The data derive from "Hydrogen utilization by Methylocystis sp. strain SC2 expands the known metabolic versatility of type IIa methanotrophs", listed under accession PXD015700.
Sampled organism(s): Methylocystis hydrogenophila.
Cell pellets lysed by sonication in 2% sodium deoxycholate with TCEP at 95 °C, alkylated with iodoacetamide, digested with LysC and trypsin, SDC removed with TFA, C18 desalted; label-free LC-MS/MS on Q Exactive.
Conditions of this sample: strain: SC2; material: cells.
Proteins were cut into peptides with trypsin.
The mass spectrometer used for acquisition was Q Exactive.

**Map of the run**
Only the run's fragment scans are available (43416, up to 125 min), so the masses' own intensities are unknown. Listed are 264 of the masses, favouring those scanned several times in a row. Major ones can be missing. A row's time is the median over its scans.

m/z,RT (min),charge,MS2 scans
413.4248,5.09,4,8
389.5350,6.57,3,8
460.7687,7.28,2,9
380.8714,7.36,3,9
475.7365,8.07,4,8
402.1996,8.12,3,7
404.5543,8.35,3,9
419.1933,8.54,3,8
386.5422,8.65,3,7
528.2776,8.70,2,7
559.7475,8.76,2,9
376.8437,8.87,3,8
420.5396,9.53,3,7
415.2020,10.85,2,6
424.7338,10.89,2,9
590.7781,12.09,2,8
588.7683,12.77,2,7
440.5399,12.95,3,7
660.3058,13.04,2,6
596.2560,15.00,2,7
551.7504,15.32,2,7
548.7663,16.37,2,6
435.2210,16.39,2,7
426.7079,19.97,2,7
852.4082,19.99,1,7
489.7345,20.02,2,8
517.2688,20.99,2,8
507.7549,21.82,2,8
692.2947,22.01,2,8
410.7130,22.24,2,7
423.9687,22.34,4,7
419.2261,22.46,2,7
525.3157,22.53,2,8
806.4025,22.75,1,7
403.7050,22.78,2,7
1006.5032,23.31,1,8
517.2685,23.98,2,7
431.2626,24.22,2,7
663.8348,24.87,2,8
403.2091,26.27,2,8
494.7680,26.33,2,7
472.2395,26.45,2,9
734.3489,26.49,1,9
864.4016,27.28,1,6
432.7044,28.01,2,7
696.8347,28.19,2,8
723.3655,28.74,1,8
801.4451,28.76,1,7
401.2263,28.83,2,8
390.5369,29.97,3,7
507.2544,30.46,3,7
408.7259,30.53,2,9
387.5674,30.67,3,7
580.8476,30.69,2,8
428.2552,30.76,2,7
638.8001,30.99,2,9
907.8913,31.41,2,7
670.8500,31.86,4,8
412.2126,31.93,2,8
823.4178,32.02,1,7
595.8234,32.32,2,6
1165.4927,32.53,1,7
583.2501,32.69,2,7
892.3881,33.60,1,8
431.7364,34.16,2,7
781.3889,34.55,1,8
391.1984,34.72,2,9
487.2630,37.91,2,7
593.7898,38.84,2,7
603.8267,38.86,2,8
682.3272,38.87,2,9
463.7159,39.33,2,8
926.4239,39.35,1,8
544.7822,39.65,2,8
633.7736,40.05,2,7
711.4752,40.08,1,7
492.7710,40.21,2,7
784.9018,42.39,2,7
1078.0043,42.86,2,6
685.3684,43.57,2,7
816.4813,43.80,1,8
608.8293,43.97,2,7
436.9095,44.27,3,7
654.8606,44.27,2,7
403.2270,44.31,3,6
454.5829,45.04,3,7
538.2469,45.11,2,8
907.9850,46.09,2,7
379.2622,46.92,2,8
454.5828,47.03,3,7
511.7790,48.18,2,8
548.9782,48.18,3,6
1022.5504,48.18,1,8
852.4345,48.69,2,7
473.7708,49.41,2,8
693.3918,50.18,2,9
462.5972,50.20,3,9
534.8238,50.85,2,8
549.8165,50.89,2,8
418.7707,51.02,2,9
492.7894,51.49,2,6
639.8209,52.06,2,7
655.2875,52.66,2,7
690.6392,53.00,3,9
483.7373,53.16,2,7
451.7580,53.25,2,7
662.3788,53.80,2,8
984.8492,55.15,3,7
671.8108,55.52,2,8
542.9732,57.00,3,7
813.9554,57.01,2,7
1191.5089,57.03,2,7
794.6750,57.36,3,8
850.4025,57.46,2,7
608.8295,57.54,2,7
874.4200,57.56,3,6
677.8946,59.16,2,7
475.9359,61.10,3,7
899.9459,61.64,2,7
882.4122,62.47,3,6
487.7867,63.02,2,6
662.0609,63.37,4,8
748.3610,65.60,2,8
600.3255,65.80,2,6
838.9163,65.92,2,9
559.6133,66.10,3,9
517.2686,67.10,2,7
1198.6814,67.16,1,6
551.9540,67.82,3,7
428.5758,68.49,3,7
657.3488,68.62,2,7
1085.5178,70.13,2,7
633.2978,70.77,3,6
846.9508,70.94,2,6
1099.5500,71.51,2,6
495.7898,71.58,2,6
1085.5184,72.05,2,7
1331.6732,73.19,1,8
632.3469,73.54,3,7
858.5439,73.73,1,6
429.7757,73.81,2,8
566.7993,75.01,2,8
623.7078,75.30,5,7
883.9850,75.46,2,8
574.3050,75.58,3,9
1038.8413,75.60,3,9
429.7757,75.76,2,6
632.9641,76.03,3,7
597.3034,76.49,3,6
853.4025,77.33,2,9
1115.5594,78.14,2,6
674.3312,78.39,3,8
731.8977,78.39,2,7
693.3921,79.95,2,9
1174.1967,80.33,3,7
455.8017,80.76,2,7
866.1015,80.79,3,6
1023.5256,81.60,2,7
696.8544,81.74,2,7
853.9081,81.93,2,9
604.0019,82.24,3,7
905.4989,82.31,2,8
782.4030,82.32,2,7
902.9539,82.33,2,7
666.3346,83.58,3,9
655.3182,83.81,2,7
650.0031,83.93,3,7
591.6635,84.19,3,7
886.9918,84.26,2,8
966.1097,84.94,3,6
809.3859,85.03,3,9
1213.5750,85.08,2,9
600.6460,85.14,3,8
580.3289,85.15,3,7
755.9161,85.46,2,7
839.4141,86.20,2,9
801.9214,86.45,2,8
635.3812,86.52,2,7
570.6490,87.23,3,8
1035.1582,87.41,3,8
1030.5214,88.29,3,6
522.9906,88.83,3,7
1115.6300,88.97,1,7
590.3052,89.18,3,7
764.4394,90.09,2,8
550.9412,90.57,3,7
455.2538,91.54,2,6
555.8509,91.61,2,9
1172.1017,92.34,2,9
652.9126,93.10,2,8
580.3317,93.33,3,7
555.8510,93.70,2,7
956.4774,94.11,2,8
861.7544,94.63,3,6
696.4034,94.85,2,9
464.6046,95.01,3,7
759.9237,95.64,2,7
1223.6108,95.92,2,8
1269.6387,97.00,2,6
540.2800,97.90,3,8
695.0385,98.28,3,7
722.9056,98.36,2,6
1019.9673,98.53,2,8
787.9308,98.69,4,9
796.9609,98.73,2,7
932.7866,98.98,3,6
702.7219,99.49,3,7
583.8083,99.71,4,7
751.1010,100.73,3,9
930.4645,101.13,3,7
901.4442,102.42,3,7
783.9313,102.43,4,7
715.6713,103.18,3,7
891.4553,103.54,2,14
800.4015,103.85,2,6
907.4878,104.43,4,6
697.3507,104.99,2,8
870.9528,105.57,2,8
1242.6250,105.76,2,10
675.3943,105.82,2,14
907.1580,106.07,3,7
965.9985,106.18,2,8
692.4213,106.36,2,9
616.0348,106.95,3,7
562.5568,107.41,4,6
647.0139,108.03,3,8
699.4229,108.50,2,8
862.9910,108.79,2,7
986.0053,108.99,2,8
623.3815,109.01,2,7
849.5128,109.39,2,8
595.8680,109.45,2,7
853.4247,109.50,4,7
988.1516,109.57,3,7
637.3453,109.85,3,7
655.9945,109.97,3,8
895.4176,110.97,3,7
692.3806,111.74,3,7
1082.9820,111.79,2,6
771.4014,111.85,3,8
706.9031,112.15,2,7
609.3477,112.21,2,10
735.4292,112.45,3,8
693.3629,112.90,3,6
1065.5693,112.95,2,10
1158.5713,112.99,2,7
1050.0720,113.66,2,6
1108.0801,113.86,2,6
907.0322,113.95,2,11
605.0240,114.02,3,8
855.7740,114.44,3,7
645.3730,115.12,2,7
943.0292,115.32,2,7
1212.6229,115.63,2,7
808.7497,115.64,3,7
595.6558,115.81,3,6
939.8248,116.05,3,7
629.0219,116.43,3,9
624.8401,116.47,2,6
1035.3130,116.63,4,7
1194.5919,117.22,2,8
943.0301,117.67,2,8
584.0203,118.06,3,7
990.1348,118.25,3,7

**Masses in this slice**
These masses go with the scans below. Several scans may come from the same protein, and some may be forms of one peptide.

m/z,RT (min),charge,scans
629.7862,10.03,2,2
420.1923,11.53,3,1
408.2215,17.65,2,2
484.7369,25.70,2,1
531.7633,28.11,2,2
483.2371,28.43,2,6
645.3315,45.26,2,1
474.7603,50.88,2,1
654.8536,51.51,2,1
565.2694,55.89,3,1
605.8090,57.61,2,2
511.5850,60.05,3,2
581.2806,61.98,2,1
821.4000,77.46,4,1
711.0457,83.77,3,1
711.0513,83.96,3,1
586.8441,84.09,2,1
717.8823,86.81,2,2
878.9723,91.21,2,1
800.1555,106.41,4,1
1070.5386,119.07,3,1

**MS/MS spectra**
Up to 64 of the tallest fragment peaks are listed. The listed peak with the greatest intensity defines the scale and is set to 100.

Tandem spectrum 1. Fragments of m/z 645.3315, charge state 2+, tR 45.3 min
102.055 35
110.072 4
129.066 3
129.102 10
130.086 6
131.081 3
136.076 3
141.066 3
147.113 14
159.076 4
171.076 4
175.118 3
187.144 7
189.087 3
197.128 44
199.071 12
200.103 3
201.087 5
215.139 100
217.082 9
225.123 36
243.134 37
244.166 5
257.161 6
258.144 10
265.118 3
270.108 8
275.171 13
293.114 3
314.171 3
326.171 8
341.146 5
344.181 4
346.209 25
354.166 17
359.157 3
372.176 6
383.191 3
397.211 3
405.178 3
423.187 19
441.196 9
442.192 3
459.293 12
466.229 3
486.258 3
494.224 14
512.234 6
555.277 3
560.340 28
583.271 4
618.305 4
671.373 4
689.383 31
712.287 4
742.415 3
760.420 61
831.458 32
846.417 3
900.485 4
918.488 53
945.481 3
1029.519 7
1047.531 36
Peak assignments: {"a1+": 102.055, "y1-H2O+": 129.102, "y1-NH3+": 130.086, "int(SA-CO)": 131.081, "int(SA-H2O)": 141.066, "y1+": 147.113, "int(SA)": 159.076, "int(ES-CO)": 189.087, "int(ES-H2O)": 199.071, "int(AQ)": 200.103, "int(AE)": 201.087, "a2+": 215.139, "int(ES)": 217.082, "b2-H2O+": 225.123, "b2+": 243.134, "y2-H2O+": 257.161, "y2-NH3+": 258.144, "y2+": 275.171, "a3+": 344.181, "y3+": 346.209, "b3-H2O+": 354.166, "int(ESAA)": 359.157, "b3+": 372.176, "b4-H2O+": 441.196, "y4+": 459.293, "b5-H2O+": 512.234, "y5+": 560.340, "b6-H2O+": 583.271, "y6-H2O+": 671.373, "y6+": 689.383, "y7-H2O+": 742.415, "y7+": 760.420, "y8+": 831.458, "y9-H2O+": 900.485, "y9+": 918.488, "y10-H2O+": 1029.519, "y10+": 1047.531}
Top hit: ELESAAETLAQK
P(correct): 99%
Protein: Pyruvate dehydrogenase E1 component subunit alpha (pdhA, A0ABX6EJS4, Methylocystis rosea)

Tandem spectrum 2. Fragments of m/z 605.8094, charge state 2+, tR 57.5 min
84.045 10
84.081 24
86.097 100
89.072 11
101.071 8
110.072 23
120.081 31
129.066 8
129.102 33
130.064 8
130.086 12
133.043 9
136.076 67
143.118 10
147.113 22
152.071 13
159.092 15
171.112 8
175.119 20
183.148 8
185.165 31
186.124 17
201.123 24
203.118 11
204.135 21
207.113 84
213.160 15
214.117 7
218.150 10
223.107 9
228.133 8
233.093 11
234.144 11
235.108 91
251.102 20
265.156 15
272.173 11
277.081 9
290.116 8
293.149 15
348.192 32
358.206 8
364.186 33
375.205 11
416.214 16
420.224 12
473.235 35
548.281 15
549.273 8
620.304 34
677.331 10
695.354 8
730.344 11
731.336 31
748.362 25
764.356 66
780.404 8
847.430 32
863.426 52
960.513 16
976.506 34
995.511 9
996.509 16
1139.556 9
Peak assignments: {"immonium E-H2O": 84.045, "immonium K-NH3": 84.081, "immonium L/I": 86.097, "int(GA-CO)": 101.071, "int(GA)": 129.066, "y1-H2O+": 129.102, "y1-NH3+": 130.086, "immonium Y": 136.076, "y1+": 147.113, "immonium W": 159.092, "int(LV-CO)": 185.165, "a2+": 207.113, "int(LV)": 213.160, "y2+": 234.144, "b2+": 235.108, "b3+": 348.192, "y3+": 420.224, "y5+": 548.281, "y6+": 677.331, "y7+": 764.356, "y8+": 863.426, "y9+": 976.506}
Top hit: AYLVSEGAWSK
P(correct): 99%
Protein: Pyruvate dehydrogenase E1 component subunit alpha (pdhA, A0ABX6EJS4, Methylocystis rosea)

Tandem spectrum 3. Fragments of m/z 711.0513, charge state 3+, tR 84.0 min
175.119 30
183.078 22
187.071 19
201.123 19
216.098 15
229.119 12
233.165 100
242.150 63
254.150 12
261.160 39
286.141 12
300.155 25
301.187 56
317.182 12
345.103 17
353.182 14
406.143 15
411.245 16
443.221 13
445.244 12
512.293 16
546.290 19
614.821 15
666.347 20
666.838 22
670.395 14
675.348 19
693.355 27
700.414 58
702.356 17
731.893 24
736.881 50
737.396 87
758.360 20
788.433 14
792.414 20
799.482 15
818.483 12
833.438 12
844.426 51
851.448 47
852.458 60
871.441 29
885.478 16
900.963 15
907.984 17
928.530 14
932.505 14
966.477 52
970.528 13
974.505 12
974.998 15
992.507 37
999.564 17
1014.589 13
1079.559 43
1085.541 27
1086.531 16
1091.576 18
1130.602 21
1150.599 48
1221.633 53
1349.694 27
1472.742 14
Peak assignments: {"y1+": 175.119, "b2+": 187.071, "int(GAL)": 242.150, "b3+": 300.155, "y3+": 411.245, "y4+": 512.293, "y12-H2O++": 666.347, "y12-NH3++": 666.838, "y12++": 675.348, "y13++": 731.893, "y6+": 737.396, "y14++": 788.433, "y7-H2O+": 833.438, "y7+": 851.448, "y16++": 852.458, "y17-NH3++": 907.984, "y8+": 966.477, "y9+": 1079.559, "y10+": 1150.599, "y11+": 1221.633, "y12+": 1349.694}
Top hit: ADLQGALLQAALDNPQTHVR
P(correct): 90%
Protein: FAD-binding protein (F7D13_13875, A0ABX6ENP6, Methylocystis rosea)

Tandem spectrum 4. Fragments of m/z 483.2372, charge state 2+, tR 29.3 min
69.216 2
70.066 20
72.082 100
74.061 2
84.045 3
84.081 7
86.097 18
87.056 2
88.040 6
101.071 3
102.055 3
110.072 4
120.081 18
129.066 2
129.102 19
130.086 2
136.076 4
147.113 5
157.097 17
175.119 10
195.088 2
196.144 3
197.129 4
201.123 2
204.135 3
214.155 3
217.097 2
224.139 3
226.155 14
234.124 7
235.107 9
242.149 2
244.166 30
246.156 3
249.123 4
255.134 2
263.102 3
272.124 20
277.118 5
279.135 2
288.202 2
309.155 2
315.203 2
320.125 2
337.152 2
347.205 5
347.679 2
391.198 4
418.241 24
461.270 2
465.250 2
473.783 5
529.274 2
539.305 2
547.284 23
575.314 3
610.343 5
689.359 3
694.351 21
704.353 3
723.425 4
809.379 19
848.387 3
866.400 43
Peak assignments: {"immonium V": 72.082, "immonium T": 74.061, "immonium E-H2O": 84.045, "immonium D": 88.040, "immonium E": 102.055, "immonium F": 120.081, "a2+": 129.102, "b2+": 157.097, "y1+": 175.119, "int(DF-CO)": 235.107, "y2+": 246.156, "int(FE-CO)": 249.123, "int(DF)": 263.102, "b3+": 272.124, "int(FE)": 277.118, "int(GDF)": 320.125, "y3+": 347.205, "y6++": 347.679, "y4+": 418.241, "y5-H2O+": 529.274, "y5+": 547.284, "y6+": 694.351, "y7+": 809.379, "y8-H2O+": 848.387, "y8+": 866.400}
Top hit: VGDFEATAR
P(correct): 99%
Protein: FAD-binding protein (F7D13_13875, A0ABX6ENP6, Methylocystis rosea)

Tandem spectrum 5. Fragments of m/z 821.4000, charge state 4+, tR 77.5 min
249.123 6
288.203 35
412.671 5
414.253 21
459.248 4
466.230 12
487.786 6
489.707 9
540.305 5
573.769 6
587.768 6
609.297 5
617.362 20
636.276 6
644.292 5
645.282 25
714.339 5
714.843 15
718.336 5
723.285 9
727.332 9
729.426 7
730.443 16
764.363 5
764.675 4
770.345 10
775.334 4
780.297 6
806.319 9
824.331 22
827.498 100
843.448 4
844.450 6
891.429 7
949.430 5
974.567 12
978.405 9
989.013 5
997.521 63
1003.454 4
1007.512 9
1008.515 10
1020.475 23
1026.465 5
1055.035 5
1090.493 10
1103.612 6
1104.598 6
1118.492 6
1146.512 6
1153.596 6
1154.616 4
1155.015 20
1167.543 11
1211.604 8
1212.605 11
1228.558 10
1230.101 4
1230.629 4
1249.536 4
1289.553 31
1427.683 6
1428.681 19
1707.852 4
Peak assignments: {"a2+": 249.123, "y2+": 288.203, "b7++": 412.671, "y7++": 414.253, "int(PGPVD)": 466.230, "y8++": 487.786, "b9++": 489.707, "int(PLTLD)": 540.305, "b11++": 587.768, "int(PPREE)": 609.297, "y5+": 617.362, "b12-H2O++": 636.276, "b12++": 645.282, "b6+": 723.285, "b20+++": 727.332, "y6+": 730.443, "b21+++": 770.345, "b7-H2O+": 806.319, "b7+": 824.331, "y7+": 827.498, "b17++": 949.430, "y8+": 974.567, "b9+": 978.405, "y17-NH3++": 989.013, "y17++": 997.521, "b19++": 1026.465, "y18++": 1055.035, "b20++": 1090.493, "y9+": 1103.612, "b21-NH3++": 1146.512, "b21++": 1155.015, "b22++": 1228.558, "b12+": 1289.553}
Top hit: FEDHGHTPGPVDPPREEPGQEFPLTLDLR
P(correct): 90%
Protein: Transglutaminase family protein (EHO51_10290, A0A3G8M7D0, Methylocystis rosea)

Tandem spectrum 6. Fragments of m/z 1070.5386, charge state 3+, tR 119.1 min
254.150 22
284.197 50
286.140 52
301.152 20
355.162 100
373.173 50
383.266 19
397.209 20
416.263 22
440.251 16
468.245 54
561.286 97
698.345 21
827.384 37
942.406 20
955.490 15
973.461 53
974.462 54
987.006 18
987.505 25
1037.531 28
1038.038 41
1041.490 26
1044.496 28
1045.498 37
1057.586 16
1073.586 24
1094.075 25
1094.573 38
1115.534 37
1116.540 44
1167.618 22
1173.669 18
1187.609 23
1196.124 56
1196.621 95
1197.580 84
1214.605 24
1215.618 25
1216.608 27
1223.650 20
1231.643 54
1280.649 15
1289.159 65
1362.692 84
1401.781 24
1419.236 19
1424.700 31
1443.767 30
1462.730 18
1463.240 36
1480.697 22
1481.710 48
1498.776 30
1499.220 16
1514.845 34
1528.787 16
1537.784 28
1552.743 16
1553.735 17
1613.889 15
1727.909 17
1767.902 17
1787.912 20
Peak assignments: nothing assigned
Top hit: unknown
Part of the spectrum fits: TQALANVEQIAVDAAASIVEK (2+, m/z 1071.08): b3+ 301.152, b9+ 955.490, y11+ 1073.586, y14+ 1443.767, y17+ 1727.909

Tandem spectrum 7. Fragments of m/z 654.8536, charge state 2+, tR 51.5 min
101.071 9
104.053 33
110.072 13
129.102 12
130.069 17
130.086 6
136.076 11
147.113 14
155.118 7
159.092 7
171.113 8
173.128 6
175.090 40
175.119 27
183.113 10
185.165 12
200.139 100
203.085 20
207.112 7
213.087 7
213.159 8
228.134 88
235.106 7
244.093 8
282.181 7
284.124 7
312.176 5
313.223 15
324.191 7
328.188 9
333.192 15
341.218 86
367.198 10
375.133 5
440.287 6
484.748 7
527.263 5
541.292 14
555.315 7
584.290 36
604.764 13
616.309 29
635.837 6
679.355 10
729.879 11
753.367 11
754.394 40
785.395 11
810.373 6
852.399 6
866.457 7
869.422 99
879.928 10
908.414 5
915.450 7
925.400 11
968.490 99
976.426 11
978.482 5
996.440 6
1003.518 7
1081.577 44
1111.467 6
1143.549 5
Peak assignments: nothing assigned
Top hit: unknown

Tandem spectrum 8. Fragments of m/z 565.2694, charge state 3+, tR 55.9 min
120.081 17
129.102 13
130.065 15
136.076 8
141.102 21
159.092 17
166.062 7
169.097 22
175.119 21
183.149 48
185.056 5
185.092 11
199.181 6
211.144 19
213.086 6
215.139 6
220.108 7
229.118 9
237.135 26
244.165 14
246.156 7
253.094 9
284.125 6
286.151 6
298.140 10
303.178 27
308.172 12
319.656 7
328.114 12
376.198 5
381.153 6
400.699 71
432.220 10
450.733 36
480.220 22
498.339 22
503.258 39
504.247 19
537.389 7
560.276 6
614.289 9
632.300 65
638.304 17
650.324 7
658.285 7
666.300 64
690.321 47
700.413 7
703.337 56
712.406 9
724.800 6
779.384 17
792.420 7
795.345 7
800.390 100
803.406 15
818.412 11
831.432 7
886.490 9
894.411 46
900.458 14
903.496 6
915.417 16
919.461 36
Peak assignments: {"int(PA-CO)": 141.102, "immonium W": 159.092, "int(PA)": 169.097, "y1+": 175.119, "int(DP-CO)": 185.092, "int(DP)": 213.086, "int(LD)": 229.118, "b2+": 237.135, "int(DPA)": 284.125, "y2-NH3+": 286.151, "int(PAE)": 298.140, "y2+": 303.178, "b3+": 308.172, "int(HAGD)": 381.153, "y7++": 400.699, "y3+": 432.220, "b5+": 480.220, "y4+": 503.258, "y5-H2O+": 614.289, "y5+": 632.300, "a6+": 638.304, "b6+": 666.300, "y6+": 703.337, "b7+": 779.384, "y7+": 800.390, "b8+": 894.411, "y8+": 915.417}
Top hit: VHAGDWLDPAEAEQR
P(correct): 99%
Protein: DUF1491 family protein (EHO51_10490, A0A3G8M5W8, Methylocystis rosea)
Likely interfering peptide: DDPLWEEAR (2+, m/z 565.76): y2+ 246.156, b3+ 328.114, y5+ 690.321, y6+ 803.406, y7+ 900.458

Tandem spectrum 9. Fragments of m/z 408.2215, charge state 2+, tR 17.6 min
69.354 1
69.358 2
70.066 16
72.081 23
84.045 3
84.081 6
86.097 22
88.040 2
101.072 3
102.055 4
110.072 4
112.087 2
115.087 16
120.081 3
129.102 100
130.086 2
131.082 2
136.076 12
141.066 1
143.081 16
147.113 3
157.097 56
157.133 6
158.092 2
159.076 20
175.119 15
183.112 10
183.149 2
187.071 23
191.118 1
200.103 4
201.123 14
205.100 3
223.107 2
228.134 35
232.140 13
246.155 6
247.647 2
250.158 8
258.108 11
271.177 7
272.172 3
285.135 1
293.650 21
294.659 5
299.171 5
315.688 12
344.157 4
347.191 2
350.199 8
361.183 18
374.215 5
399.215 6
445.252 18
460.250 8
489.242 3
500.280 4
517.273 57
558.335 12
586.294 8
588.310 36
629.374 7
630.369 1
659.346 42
Peak assignments: {"immonium V": 72.081, "immonium E-H2O": 84.045, "immonium E": 102.055, "immonium R-NH3": 112.087, "int(AA-CO)": 115.087, "a2+": 129.102, "int(AA)": 143.081, "b2+": 157.097, "y1-NH3+": 158.092, "int(EG-CO)": 159.076, "y1+": 175.119, "int(EG)": 187.071, "int(AAG)": 200.103, "b3+": 228.134, "y2+": 232.140, "a4+": 271.177, "y6++": 294.659, "b4+": 299.171, "y3-NH3+": 344.157, "y3+": 361.183, "parent-H2O++": 399.215, "y4+": 460.250, "y5+": 517.273, "y6+": 588.310, "y7+": 659.346}
Top hit: GVAAGVEGR
P(correct): 99%
Protein: Pyruvate dehydrogenase E1 component subunit alpha (pdhA, A0ABX6EJS4, Methylocystis rosea)

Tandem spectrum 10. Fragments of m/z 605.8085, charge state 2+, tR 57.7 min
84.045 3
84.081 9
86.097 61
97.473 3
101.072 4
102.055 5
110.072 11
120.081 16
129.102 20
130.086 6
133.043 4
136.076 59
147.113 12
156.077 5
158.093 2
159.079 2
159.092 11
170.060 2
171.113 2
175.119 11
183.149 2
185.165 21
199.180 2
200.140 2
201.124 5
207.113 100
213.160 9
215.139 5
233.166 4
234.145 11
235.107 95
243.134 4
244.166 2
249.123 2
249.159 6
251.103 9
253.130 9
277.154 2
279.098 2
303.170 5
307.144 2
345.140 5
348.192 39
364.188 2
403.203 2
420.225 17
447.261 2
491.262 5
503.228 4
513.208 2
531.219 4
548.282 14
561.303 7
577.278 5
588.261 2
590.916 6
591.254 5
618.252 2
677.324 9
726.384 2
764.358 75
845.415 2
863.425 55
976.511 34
The same precursor as scan 2 and at about the same time. Recurring here: that scan's y1+, y2+, y3+, y5+, y6+, y7+, y8+ and y9+.
Peak assignments: {"immonium E-H2O": 84.045, "immonium K-NH3": 84.081, "immonium L/I": 86.097, "immonium E": 102.055, "y1-H2O+": 129.102, "y1-NH3+": 130.086, "immonium Y": 136.076, "y1+": 147.113, "immonium W": 159.092, "int(LV-CO)": 185.165, "a2+": 207.113, "int(LV)": 213.160, "y2+": 234.145, "b2+": 235.107, "int(YL-CO)": 249.159, "int(YL)": 277.154, "int(SEGA)": 345.140, "b3+": 348.192, "y3+": 420.225, "b4+": 447.261, "y4+": 491.262, "y5+": 548.282, "y6+": 677.324, "y7+": 764.358, "y8-H2O+": 845.415, "y8+": 863.425, "y9+": 976.511}
Top hit: AYLVSEGAWSK
P(correct): 99%
Protein: Pyruvate dehydrogenase E1 component subunit alpha (pdhA, A0ABX6EJS4, Methylocystis rosea)

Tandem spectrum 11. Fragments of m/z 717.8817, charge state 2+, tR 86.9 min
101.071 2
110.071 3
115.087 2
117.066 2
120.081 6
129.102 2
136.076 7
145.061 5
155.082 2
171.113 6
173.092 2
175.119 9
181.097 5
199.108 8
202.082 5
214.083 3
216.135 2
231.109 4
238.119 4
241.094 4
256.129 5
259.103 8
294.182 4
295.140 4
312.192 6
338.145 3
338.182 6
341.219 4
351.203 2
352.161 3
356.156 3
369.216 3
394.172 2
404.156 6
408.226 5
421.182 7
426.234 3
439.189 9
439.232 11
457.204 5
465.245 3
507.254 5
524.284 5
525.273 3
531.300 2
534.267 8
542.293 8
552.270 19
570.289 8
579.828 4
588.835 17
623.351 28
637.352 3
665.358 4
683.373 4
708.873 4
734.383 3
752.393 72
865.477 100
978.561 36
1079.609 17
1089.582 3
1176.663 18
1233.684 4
Peak assignments: {"a2+": 117.066, "immonium Y": 136.076, "b2+": 145.061, "int(GP)": 155.082, "int(PT-CO)": 171.113, "y1+": 175.119, "int(PT-H2O)": 181.097, "int(PT)": 199.108, "b3+": 202.082, "a4+": 231.109, "int(GPT-H2O)": 238.119, "b4-H2O+": 241.094, "int(GPT)": 256.129, "b4+": 259.103, "int(PTL-H2O)": 294.182, "int(PTL)": 312.192, "b5-H2O+": 338.145, "y2+": 338.182, "b5+": 356.156, "int(GPTL)": 369.216, "b6-H2O+": 439.189, "y3+": 439.232, "b6+": 457.204, "y9-H2O++": 531.300, "a7+": 542.293, "b7+": 570.289, "y10-H2O++": 579.828, "y10++": 588.835, "y5+": 623.351, "b8-H2O+": 665.358, "b8+": 683.373, "parent-H2O++": 708.873, "y6-H2O+": 734.383, "y6+": 752.393, "y7+": 865.477, "y8+": 978.561, "y9+": 1079.609, "y10+": 1176.663, "y11+": 1233.684}
Top hit: SGGGPTLIEALTYR
P(correct): 99%
Protein: Pyruvate dehydrogenase E1 component subunit alpha (pdhA, A0ABX6EJS4, Methylocystis rosea)

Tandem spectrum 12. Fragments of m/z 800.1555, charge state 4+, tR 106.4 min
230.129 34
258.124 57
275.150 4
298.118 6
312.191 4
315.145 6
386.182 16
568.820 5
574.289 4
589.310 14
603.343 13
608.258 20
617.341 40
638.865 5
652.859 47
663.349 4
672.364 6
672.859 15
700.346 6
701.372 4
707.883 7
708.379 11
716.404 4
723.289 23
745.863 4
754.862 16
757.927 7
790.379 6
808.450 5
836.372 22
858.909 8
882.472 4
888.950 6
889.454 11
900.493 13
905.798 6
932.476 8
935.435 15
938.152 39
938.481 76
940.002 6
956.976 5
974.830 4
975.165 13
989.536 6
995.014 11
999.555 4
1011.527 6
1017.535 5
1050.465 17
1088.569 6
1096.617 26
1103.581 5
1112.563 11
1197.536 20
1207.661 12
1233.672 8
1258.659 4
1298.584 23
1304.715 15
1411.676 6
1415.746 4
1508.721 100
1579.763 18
Peak assignments: {"a2+": 230.129, "b2+": 258.124, "int(PTL)": 312.191, "int(WQ)": 315.145, "b3+": 386.182, "int(PLTFD)": 574.289, "int(PPSGLH)": 589.310, "y4+": 608.258, "y5+": 723.289, "y12-H2O++": 745.863, "y12++": 754.862, "y13++": 790.379, "y6+": 836.372, "y14++": 858.909, "y24+++": 905.798, "y7+": 935.435, "y25+++": 938.152, "y25+++ isotope": 938.481, "y16++": 956.976, "y8+": 1050.465, "y19++": 1112.563, "y9+": 1197.536, "y10+": 1298.584, "y11+": 1411.676, "y12+": 1508.721, "y13+": 1579.763}
Top hit: AWQPPSGLHPTLPVHAPLTFDVIDC(+57.02)WSR
P(correct): 99%
Protein: Transglutaminase family protein (EHO51_10290, A0A3G8M7D0, Methylocystis rosea)

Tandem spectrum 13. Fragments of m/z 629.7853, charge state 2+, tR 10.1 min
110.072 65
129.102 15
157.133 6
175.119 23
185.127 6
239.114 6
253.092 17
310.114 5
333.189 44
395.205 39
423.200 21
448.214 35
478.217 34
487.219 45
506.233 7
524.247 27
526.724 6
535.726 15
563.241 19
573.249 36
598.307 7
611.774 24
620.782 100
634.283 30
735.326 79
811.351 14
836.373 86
Peak assignments: {"immonium H": 110.072, "y1+": 175.119, "int(HT)": 239.114, "int(DH)": 253.092, "int(GDH)": 310.114, "y3+": 333.189, "a4+": 395.205, "b4+": 423.200, "y4+": 448.214, "y9-H2O++": 478.217, "y9++": 487.219, "b5-H2O+": 506.233, "b5+": 524.247, "y10-H2O++": 535.726, "y5+": 563.241, "y11++": 573.249, "parent-H2O++": 620.782, "y6+": 634.283, "y7+": 735.326, "b8+": 811.351, "y8+": 836.373}
Top hit: LGDHTTADDASR
P(correct): 99%
Protein: Pyruvate dehydrogenase E1 component subunit alpha (pdhA, A0ABX6EJS4, Methylocystis rosea)

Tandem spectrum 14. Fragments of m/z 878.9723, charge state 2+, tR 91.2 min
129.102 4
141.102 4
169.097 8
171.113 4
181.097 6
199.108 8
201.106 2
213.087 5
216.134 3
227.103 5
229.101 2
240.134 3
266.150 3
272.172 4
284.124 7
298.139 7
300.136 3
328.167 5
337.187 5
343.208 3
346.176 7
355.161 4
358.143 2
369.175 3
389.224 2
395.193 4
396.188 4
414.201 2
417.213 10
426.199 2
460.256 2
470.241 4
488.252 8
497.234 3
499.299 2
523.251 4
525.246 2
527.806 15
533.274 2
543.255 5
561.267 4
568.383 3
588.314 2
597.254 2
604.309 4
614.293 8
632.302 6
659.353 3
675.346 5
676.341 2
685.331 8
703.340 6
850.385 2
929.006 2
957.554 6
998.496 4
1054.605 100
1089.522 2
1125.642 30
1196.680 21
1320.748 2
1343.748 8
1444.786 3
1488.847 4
Peak assignments: nothing assigned
Top hit: unassigned

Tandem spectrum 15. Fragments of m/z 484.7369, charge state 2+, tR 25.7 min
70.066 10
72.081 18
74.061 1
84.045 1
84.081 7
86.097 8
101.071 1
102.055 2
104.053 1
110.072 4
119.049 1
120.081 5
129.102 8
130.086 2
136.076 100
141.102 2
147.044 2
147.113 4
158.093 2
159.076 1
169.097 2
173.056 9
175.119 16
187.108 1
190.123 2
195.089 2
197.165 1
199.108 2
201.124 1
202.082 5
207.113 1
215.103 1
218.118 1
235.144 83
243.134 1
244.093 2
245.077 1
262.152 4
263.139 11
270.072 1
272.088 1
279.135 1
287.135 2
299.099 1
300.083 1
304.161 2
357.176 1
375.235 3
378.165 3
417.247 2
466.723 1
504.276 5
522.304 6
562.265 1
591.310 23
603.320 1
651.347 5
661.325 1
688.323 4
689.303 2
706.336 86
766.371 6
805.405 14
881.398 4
Peak assignments: {"immonium V": 72.081, "immonium E-H2O": 84.045, "immonium L/I": 86.097, "immonium E": 102.055, "immonium Y": 136.076, "y1-NH3+": 158.093, "y1+": 175.119, "int(VD-CO)": 187.108, "int(SL)": 201.124, "int(VD)": 215.103, "a2+": 235.144, "int(LE)": 243.134, "b2+": 263.139, "y2-NH3+": 287.135, "y2+": 304.161, "b3+": 378.165, "y3+": 417.247, "y4+": 504.276, "y5+": 591.310, "y6-H2O+": 688.323, "y6+": 706.336, "y7+": 805.405}
Top hit: YVDSSLER
P(correct): 99%
Protein: Transglutaminase family protein (EHO51_10290, A0A3G8M7D0, Methylocystis rosea)

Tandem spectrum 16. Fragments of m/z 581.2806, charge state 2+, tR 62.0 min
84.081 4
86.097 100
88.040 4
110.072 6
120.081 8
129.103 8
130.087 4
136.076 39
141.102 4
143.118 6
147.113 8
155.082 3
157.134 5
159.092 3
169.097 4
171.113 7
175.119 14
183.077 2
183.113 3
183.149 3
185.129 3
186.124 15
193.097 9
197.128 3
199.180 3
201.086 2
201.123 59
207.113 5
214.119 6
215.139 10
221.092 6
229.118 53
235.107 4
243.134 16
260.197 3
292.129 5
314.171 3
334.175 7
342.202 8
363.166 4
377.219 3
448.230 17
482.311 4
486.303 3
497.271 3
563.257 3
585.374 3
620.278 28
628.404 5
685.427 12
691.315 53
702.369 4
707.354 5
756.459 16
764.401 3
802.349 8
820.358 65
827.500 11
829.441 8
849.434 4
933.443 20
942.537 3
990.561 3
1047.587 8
Peak assignments: {"immonium L/I": 86.097, "a1+": 88.040, "immonium W": 159.092, "y1+": 175.119, "int(EA-H2O)": 183.077, "int(EA)": 201.086, "a2+": 201.123, "int(IE-CO)": 215.139, "b2+": 229.118, "int(IE)": 243.134, "int(IEA)": 314.171, "b3+": 342.202, "y3+": 448.230, "y4+": 563.257, "y5+": 620.278, "y6+": 691.315, "y7-H2O+": 802.349, "y7+": 820.358, "y8+": 933.443}
Top hit: DLIEAGDSWR
P(correct): 99%
Protein: FAD-binding protein (F7D13_13875, A0ABX6ENP6, Methylocystis rosea)
Likely interfering peptide: IGYAAGPSALIK (2+, m/z 580.84): y1+ 147.113, b2+ 171.113, y2+ 260.197, b3+ 334.175, y6+ 628.404, y7+ 685.427, y8+ 756.459, y9+ 827.500, y10+ 990.561, y11+ 1047.587

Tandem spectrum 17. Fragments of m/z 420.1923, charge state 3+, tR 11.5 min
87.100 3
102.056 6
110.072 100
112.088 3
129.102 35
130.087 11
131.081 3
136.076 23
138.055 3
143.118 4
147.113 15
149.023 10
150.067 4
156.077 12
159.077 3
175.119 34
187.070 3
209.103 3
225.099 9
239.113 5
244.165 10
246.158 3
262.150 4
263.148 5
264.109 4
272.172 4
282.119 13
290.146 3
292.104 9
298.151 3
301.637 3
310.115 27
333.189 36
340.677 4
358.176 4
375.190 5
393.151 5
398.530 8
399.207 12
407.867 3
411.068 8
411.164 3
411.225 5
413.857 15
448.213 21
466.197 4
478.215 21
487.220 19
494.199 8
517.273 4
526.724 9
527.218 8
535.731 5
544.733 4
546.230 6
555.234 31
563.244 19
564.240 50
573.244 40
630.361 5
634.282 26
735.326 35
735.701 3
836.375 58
Same neutral mass as scan 13, at another charge. Shared peaks include that scan's y3+, y4+, y5+, y6+, y7+, y8+, y9++ and y11++.
Peak assignments: {"immonium H": 110.072, "immonium R-NH3": 112.088, "int(AS-CO)": 131.081, "a2+": 143.118, "int(AS)": 159.077, "y1+": 175.119, "int(AD)": 187.070, "int(HT)": 239.113, "y2+": 262.150, "int(GDH)": 310.115, "y3+": 333.189, "int(GDHT)": 411.164, "y4+": 448.213, "y9-H2O++": 478.215, "y9++": 487.220, "y10-H2O++": 535.731, "y10++": 544.733, "y5+": 563.244, "y11-H2O++": 564.240, "y11++": 573.244, "y6+": 634.282, "y7+": 735.326, "y8+": 836.375}
Top hit: LGDHTTADDASR
P(correct): 99%
Protein: Pyruvate dehydrogenase E1 component subunit alpha (pdhA, A0ABX6EJS4, Methylocystis rosea)

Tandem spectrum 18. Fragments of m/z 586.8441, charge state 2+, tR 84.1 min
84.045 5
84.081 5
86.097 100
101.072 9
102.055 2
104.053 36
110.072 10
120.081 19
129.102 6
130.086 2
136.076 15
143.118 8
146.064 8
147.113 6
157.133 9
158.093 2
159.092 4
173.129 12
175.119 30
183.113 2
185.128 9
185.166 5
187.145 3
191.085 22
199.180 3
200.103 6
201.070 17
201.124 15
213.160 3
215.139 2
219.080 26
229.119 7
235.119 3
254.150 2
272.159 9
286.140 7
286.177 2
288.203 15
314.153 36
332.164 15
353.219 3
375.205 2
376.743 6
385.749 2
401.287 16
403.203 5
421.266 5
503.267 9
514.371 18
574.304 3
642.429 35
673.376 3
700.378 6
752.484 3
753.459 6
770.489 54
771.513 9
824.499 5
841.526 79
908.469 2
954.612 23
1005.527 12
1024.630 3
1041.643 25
Peak assignments: {"immonium Q-NH3": 84.045, "immonium L/I": 86.097, "immonium Q": 101.072, "immonium M": 104.053, "int(LA-CO)": 157.133, "y1-NH3+": 158.093, "int(SL-CO)": 173.129, "y1+": 175.119, "int(SL-H2O)": 183.113, "int(LA)": 185.128, "a2+": 191.085, "int(AQ)": 200.103, "b2-H2O+": 201.070, "int(SL)": 201.124, "b2+": 219.080, "int(SLA-H2O)": 254.150, "int(SLA)": 272.159, "y2+": 288.203, "b3-H2O+": 314.153, "b3+": 332.164, "a4+": 375.205, "y6++": 385.749, "y3+": 401.287, "b4+": 403.203, "y7++": 421.266, "y4+": 514.371, "y5+": 642.429, "y6-NH3+": 753.459, "y6+": 770.489, "y7-NH3+": 824.499, "y7+": 841.526, "y8+": 954.612, "y9+": 1041.643}
Top hit: MSLAQQLLLR
P(correct): 99%
Protein: Transglutaminase family protein (EHO51_10290, A0A3G8M7D0, Methylocystis rosea)

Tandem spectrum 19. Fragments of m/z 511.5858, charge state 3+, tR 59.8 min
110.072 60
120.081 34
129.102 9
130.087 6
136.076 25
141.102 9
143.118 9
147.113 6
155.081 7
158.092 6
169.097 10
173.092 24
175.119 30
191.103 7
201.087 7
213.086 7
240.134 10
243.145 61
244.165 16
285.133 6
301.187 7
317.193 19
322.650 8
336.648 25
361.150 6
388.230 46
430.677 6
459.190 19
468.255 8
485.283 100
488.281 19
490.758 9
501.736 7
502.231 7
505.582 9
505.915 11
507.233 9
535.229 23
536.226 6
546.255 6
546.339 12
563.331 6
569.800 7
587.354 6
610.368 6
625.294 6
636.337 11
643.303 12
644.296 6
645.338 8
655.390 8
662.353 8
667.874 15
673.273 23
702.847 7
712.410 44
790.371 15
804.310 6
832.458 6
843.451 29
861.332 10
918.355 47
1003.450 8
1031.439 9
Peak assignments: {"immonium H": 110.072, "immonium F": 120.081, "immonium Y": 136.076, "int(PA-CO)": 141.102, "a2+": 158.092, "int(PA)": 169.097, "y1+": 175.119, "int(PAA)": 240.134, "y5++": 243.145, "int(FH)": 285.133, "y3+": 317.193, "b6-H2O++": 336.648, "y4+": 388.230, "b8-H2O++": 430.677, "b9-H2O++": 459.190, "y5-NH3+": 468.255, "y5+": 485.283, "y10++": 490.758, "parent-H2O+++": 505.582, "parent-NH3+++": 505.915, "b5-H2O+": 535.229, "b13++": 644.296, "y7+": 655.390, "b6-NH3+": 673.273, "y14++": 702.847, "y8+": 712.410, "b7-NH3+": 804.310, "y9+": 843.451, "b8-NH3+": 861.332, "b9-NH3+": 918.355, "b10-NH3+": 1031.439}
Top hit: QGGYFHMGGLPAAAR
P(correct): 99%
Protein: FAD-binding protein (F7D13_13875, A0ABX6ENP6, Methylocystis rosea)

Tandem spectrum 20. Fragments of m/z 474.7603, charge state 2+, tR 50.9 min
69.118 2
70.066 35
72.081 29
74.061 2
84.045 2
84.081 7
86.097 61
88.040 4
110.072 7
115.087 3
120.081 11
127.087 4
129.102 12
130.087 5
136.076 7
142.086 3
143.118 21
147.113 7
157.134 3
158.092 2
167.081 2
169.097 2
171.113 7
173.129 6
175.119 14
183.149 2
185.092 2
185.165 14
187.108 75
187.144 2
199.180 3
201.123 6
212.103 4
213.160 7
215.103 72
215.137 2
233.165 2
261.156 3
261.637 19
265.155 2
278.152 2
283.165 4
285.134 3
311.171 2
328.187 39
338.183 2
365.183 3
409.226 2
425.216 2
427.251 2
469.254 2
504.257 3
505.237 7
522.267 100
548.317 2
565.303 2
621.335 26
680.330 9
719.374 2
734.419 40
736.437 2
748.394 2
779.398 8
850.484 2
Peak assignments: {"immonium P": 70.066, "immonium V": 72.081, "immonium L/I": 86.097, "a1+": 88.040, "immonium Y": 136.076, "y1-NH3+": 158.092, "int(PS-H2O)": 167.081, "y1+": 175.119, "int(PS)": 185.092, "int(VL-CO)": 185.165, "a2+": 187.108, "int(VL)": 213.160, "b2+": 215.103, "y4++": 261.637, "y5++": 311.171, "b3+": 328.187, "y2+": 338.183, "y3+": 425.216, "b4+": 427.251, "y4-H2O+": 504.257, "y4-NH3+": 505.237, "y4+": 522.267, "y5+": 621.335, "y6+": 734.419}
Top hit: DVLVPSYR
P(correct): 99%
Protein: Pyruvate dehydrogenase E1 component subunit alpha (pdhA, A0ABX6EJS4, Methylocystis rosea)

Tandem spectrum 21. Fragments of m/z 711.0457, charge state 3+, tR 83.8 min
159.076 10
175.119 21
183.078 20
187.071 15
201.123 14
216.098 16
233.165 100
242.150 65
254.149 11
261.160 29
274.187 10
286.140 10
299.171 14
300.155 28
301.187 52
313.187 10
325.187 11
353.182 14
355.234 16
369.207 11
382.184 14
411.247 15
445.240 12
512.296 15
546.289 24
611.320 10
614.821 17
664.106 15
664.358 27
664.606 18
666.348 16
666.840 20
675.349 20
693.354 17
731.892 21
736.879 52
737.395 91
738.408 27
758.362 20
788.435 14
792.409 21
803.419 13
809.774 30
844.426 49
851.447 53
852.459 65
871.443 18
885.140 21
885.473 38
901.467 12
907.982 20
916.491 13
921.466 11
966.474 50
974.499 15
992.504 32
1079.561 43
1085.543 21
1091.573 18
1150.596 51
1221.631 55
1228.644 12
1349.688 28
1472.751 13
Same precursor as scan 3 and at about the same time. Shared peaks include that scan's y9+, y10+, y11+, y12+, y12++, y13++, y14++ and y16++.
Peak assignments: {"a2+": 159.076, "y1+": 175.119, "b2+": 187.071, "int(LQ)": 242.150, "y2+": 274.187, "int(LQG)": 299.171, "b3+": 300.155, "int(LQA)": 313.187, "int(LLQ)": 355.234, "y6++": 369.207, "y3+": 411.247, "y4+": 512.296, "y11++": 611.320, "y12-H2O++": 666.348, "y12-NH3++": 666.840, "y12++": 675.349, "y13++": 731.892, "y14++": 788.435, "y7+": 851.447, "y16++": 852.459, "y17-NH3++": 907.982, "y17++": 916.491, "y8+": 966.474, "y9+": 1079.561, "y10+": 1150.596, "y11+": 1221.631, "y12+": 1349.688}
Top hit: ADLQGALLQAALDNPQTHVR
P(correct): 99%
Protein: FAD-binding protein (F7D13_13875, A0ABX6ENP6, Methylocystis rosea)

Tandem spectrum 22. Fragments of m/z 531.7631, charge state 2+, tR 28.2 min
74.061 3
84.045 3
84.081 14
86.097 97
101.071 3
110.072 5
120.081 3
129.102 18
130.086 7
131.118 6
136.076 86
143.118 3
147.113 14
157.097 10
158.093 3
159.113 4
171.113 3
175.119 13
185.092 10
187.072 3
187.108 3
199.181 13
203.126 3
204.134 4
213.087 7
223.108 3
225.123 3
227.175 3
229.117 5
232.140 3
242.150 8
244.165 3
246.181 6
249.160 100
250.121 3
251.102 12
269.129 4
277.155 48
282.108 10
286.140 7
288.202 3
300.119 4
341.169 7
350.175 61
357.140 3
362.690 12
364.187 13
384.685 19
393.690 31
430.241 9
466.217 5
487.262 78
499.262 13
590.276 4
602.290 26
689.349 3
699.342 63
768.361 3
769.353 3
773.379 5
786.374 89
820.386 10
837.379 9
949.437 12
Peak assignments: {"immonium T": 74.061, "immonium L/I": 86.097, "immonium Y": 136.076, "int(SP-CO)": 157.097, "y1-NH3+": 158.093, "y1+": 175.119, "int(SP)": 185.092, "int(PD)": 213.087, "int(YS-CO)": 223.108, "y2+": 232.140, "a2+": 249.160, "int(YS)": 251.102, "b2+": 277.155, "int(SPD-H2O)": 282.108, "int(SPD)": 300.119, "y7-H2O++": 341.169, "y7++": 350.175, "int(SPDG)": 357.140, "b3+": 364.187, "y8-H2O++": 384.685, "y8++": 393.690, "y4+": 430.241, "y9-H2O++": 466.217, "y5+": 487.262, "y6+": 602.290, "y7+": 699.342, "y8-H2O+": 768.361, "y8-NH3+": 769.353, "y8+": 786.374, "y9+": 949.437}
Top hit: LYSPDGPTGR
P(correct): 99%
Protein: Transglutaminase family protein (EHO51_10290, A0A3G8M7D0, Methylocystis rosea)

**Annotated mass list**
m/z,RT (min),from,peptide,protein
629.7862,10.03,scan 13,LGDHTTADDASR,pdhA
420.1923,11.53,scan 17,LGDHTTADDASR,pdhA
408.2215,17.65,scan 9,GVAAGVEGR,pdhA
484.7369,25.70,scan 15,YVDSSLER,Transglutaminase family protein (A0A3G8M7D0)
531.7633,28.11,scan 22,LYSPDGPTGR,Transglutaminase family protein (A0A3G8M7D0)
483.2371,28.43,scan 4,VGDFEATAR,FAD-binding protein (A0ABX6ENP6)
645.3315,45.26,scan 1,ELESAAETLAQK,pdhA
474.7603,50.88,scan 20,DVLVPSYR,pdhA
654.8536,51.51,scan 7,unknown,-
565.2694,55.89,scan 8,VHAGDWLDPAEAEQR,DUF1491 family protein (A0A3G8M5W8)
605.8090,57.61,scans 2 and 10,AYLVSEGAWSK,pdhA
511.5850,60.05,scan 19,QGGYFHMGGLPAAAR,FAD-binding protein (A0ABX6ENP6)
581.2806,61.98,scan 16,DLIEAGDSWR,FAD-binding protein (A0ABX6ENP6)
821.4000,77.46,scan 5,FEDHGHTPGPVDPPREEPGQEFPLTLDLR,Transglutaminase family protein (A0A3G8M7D0)
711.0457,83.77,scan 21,ADLQGALLQAALDNPQTHVR,FAD-binding protein (A0ABX6ENP6)
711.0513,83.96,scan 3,ADLQGALLQAALDNPQTHVR,FAD-binding protein (A0ABX6ENP6)
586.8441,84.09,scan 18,MSLAQQLLLR,Transglutaminase family protein (A0A3G8M7D0)
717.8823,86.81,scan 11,SGGGPTLIEALTYR,pdhA
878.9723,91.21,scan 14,unknown,-
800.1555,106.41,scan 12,AWQPPSGLHPTLPVHAPLTFDVIDC(+57.02)WSR,Transglutaminase family protein (A0A3G8M7D0)
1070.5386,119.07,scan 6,unknown,-

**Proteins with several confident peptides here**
- Scans 1, 2, 9, 10, 11, 13, 17 and 20: 6 peptides of Pyruvate dehydrogenase E1 component subunit alpha (pdhA, A0ABX6EJS4, Methylocystis rosea). These scans cover residues 88-95, 203-223, 246-271 and 292-302 of its 369 residues.
- Scans 3, 4, 16, 19 and 21: 4 peptides of FAD-binding protein (F7D13_13875, A0ABX6ENP6, Methylocystis rosea). These scans cover residues 106-125, 130-138, 268-277 and 359-373 of its 394 residues.
- Scans 5, 12, 15, 18 and 22: 5 peptides of Transglutaminase family protein (EHO51_10290, A0A3G8M7D0, Methylocystis rosea). These scans cover residues 823-832, 849-858, 958-965, 1006-1033 and 1069-1097 of its 1102 residues.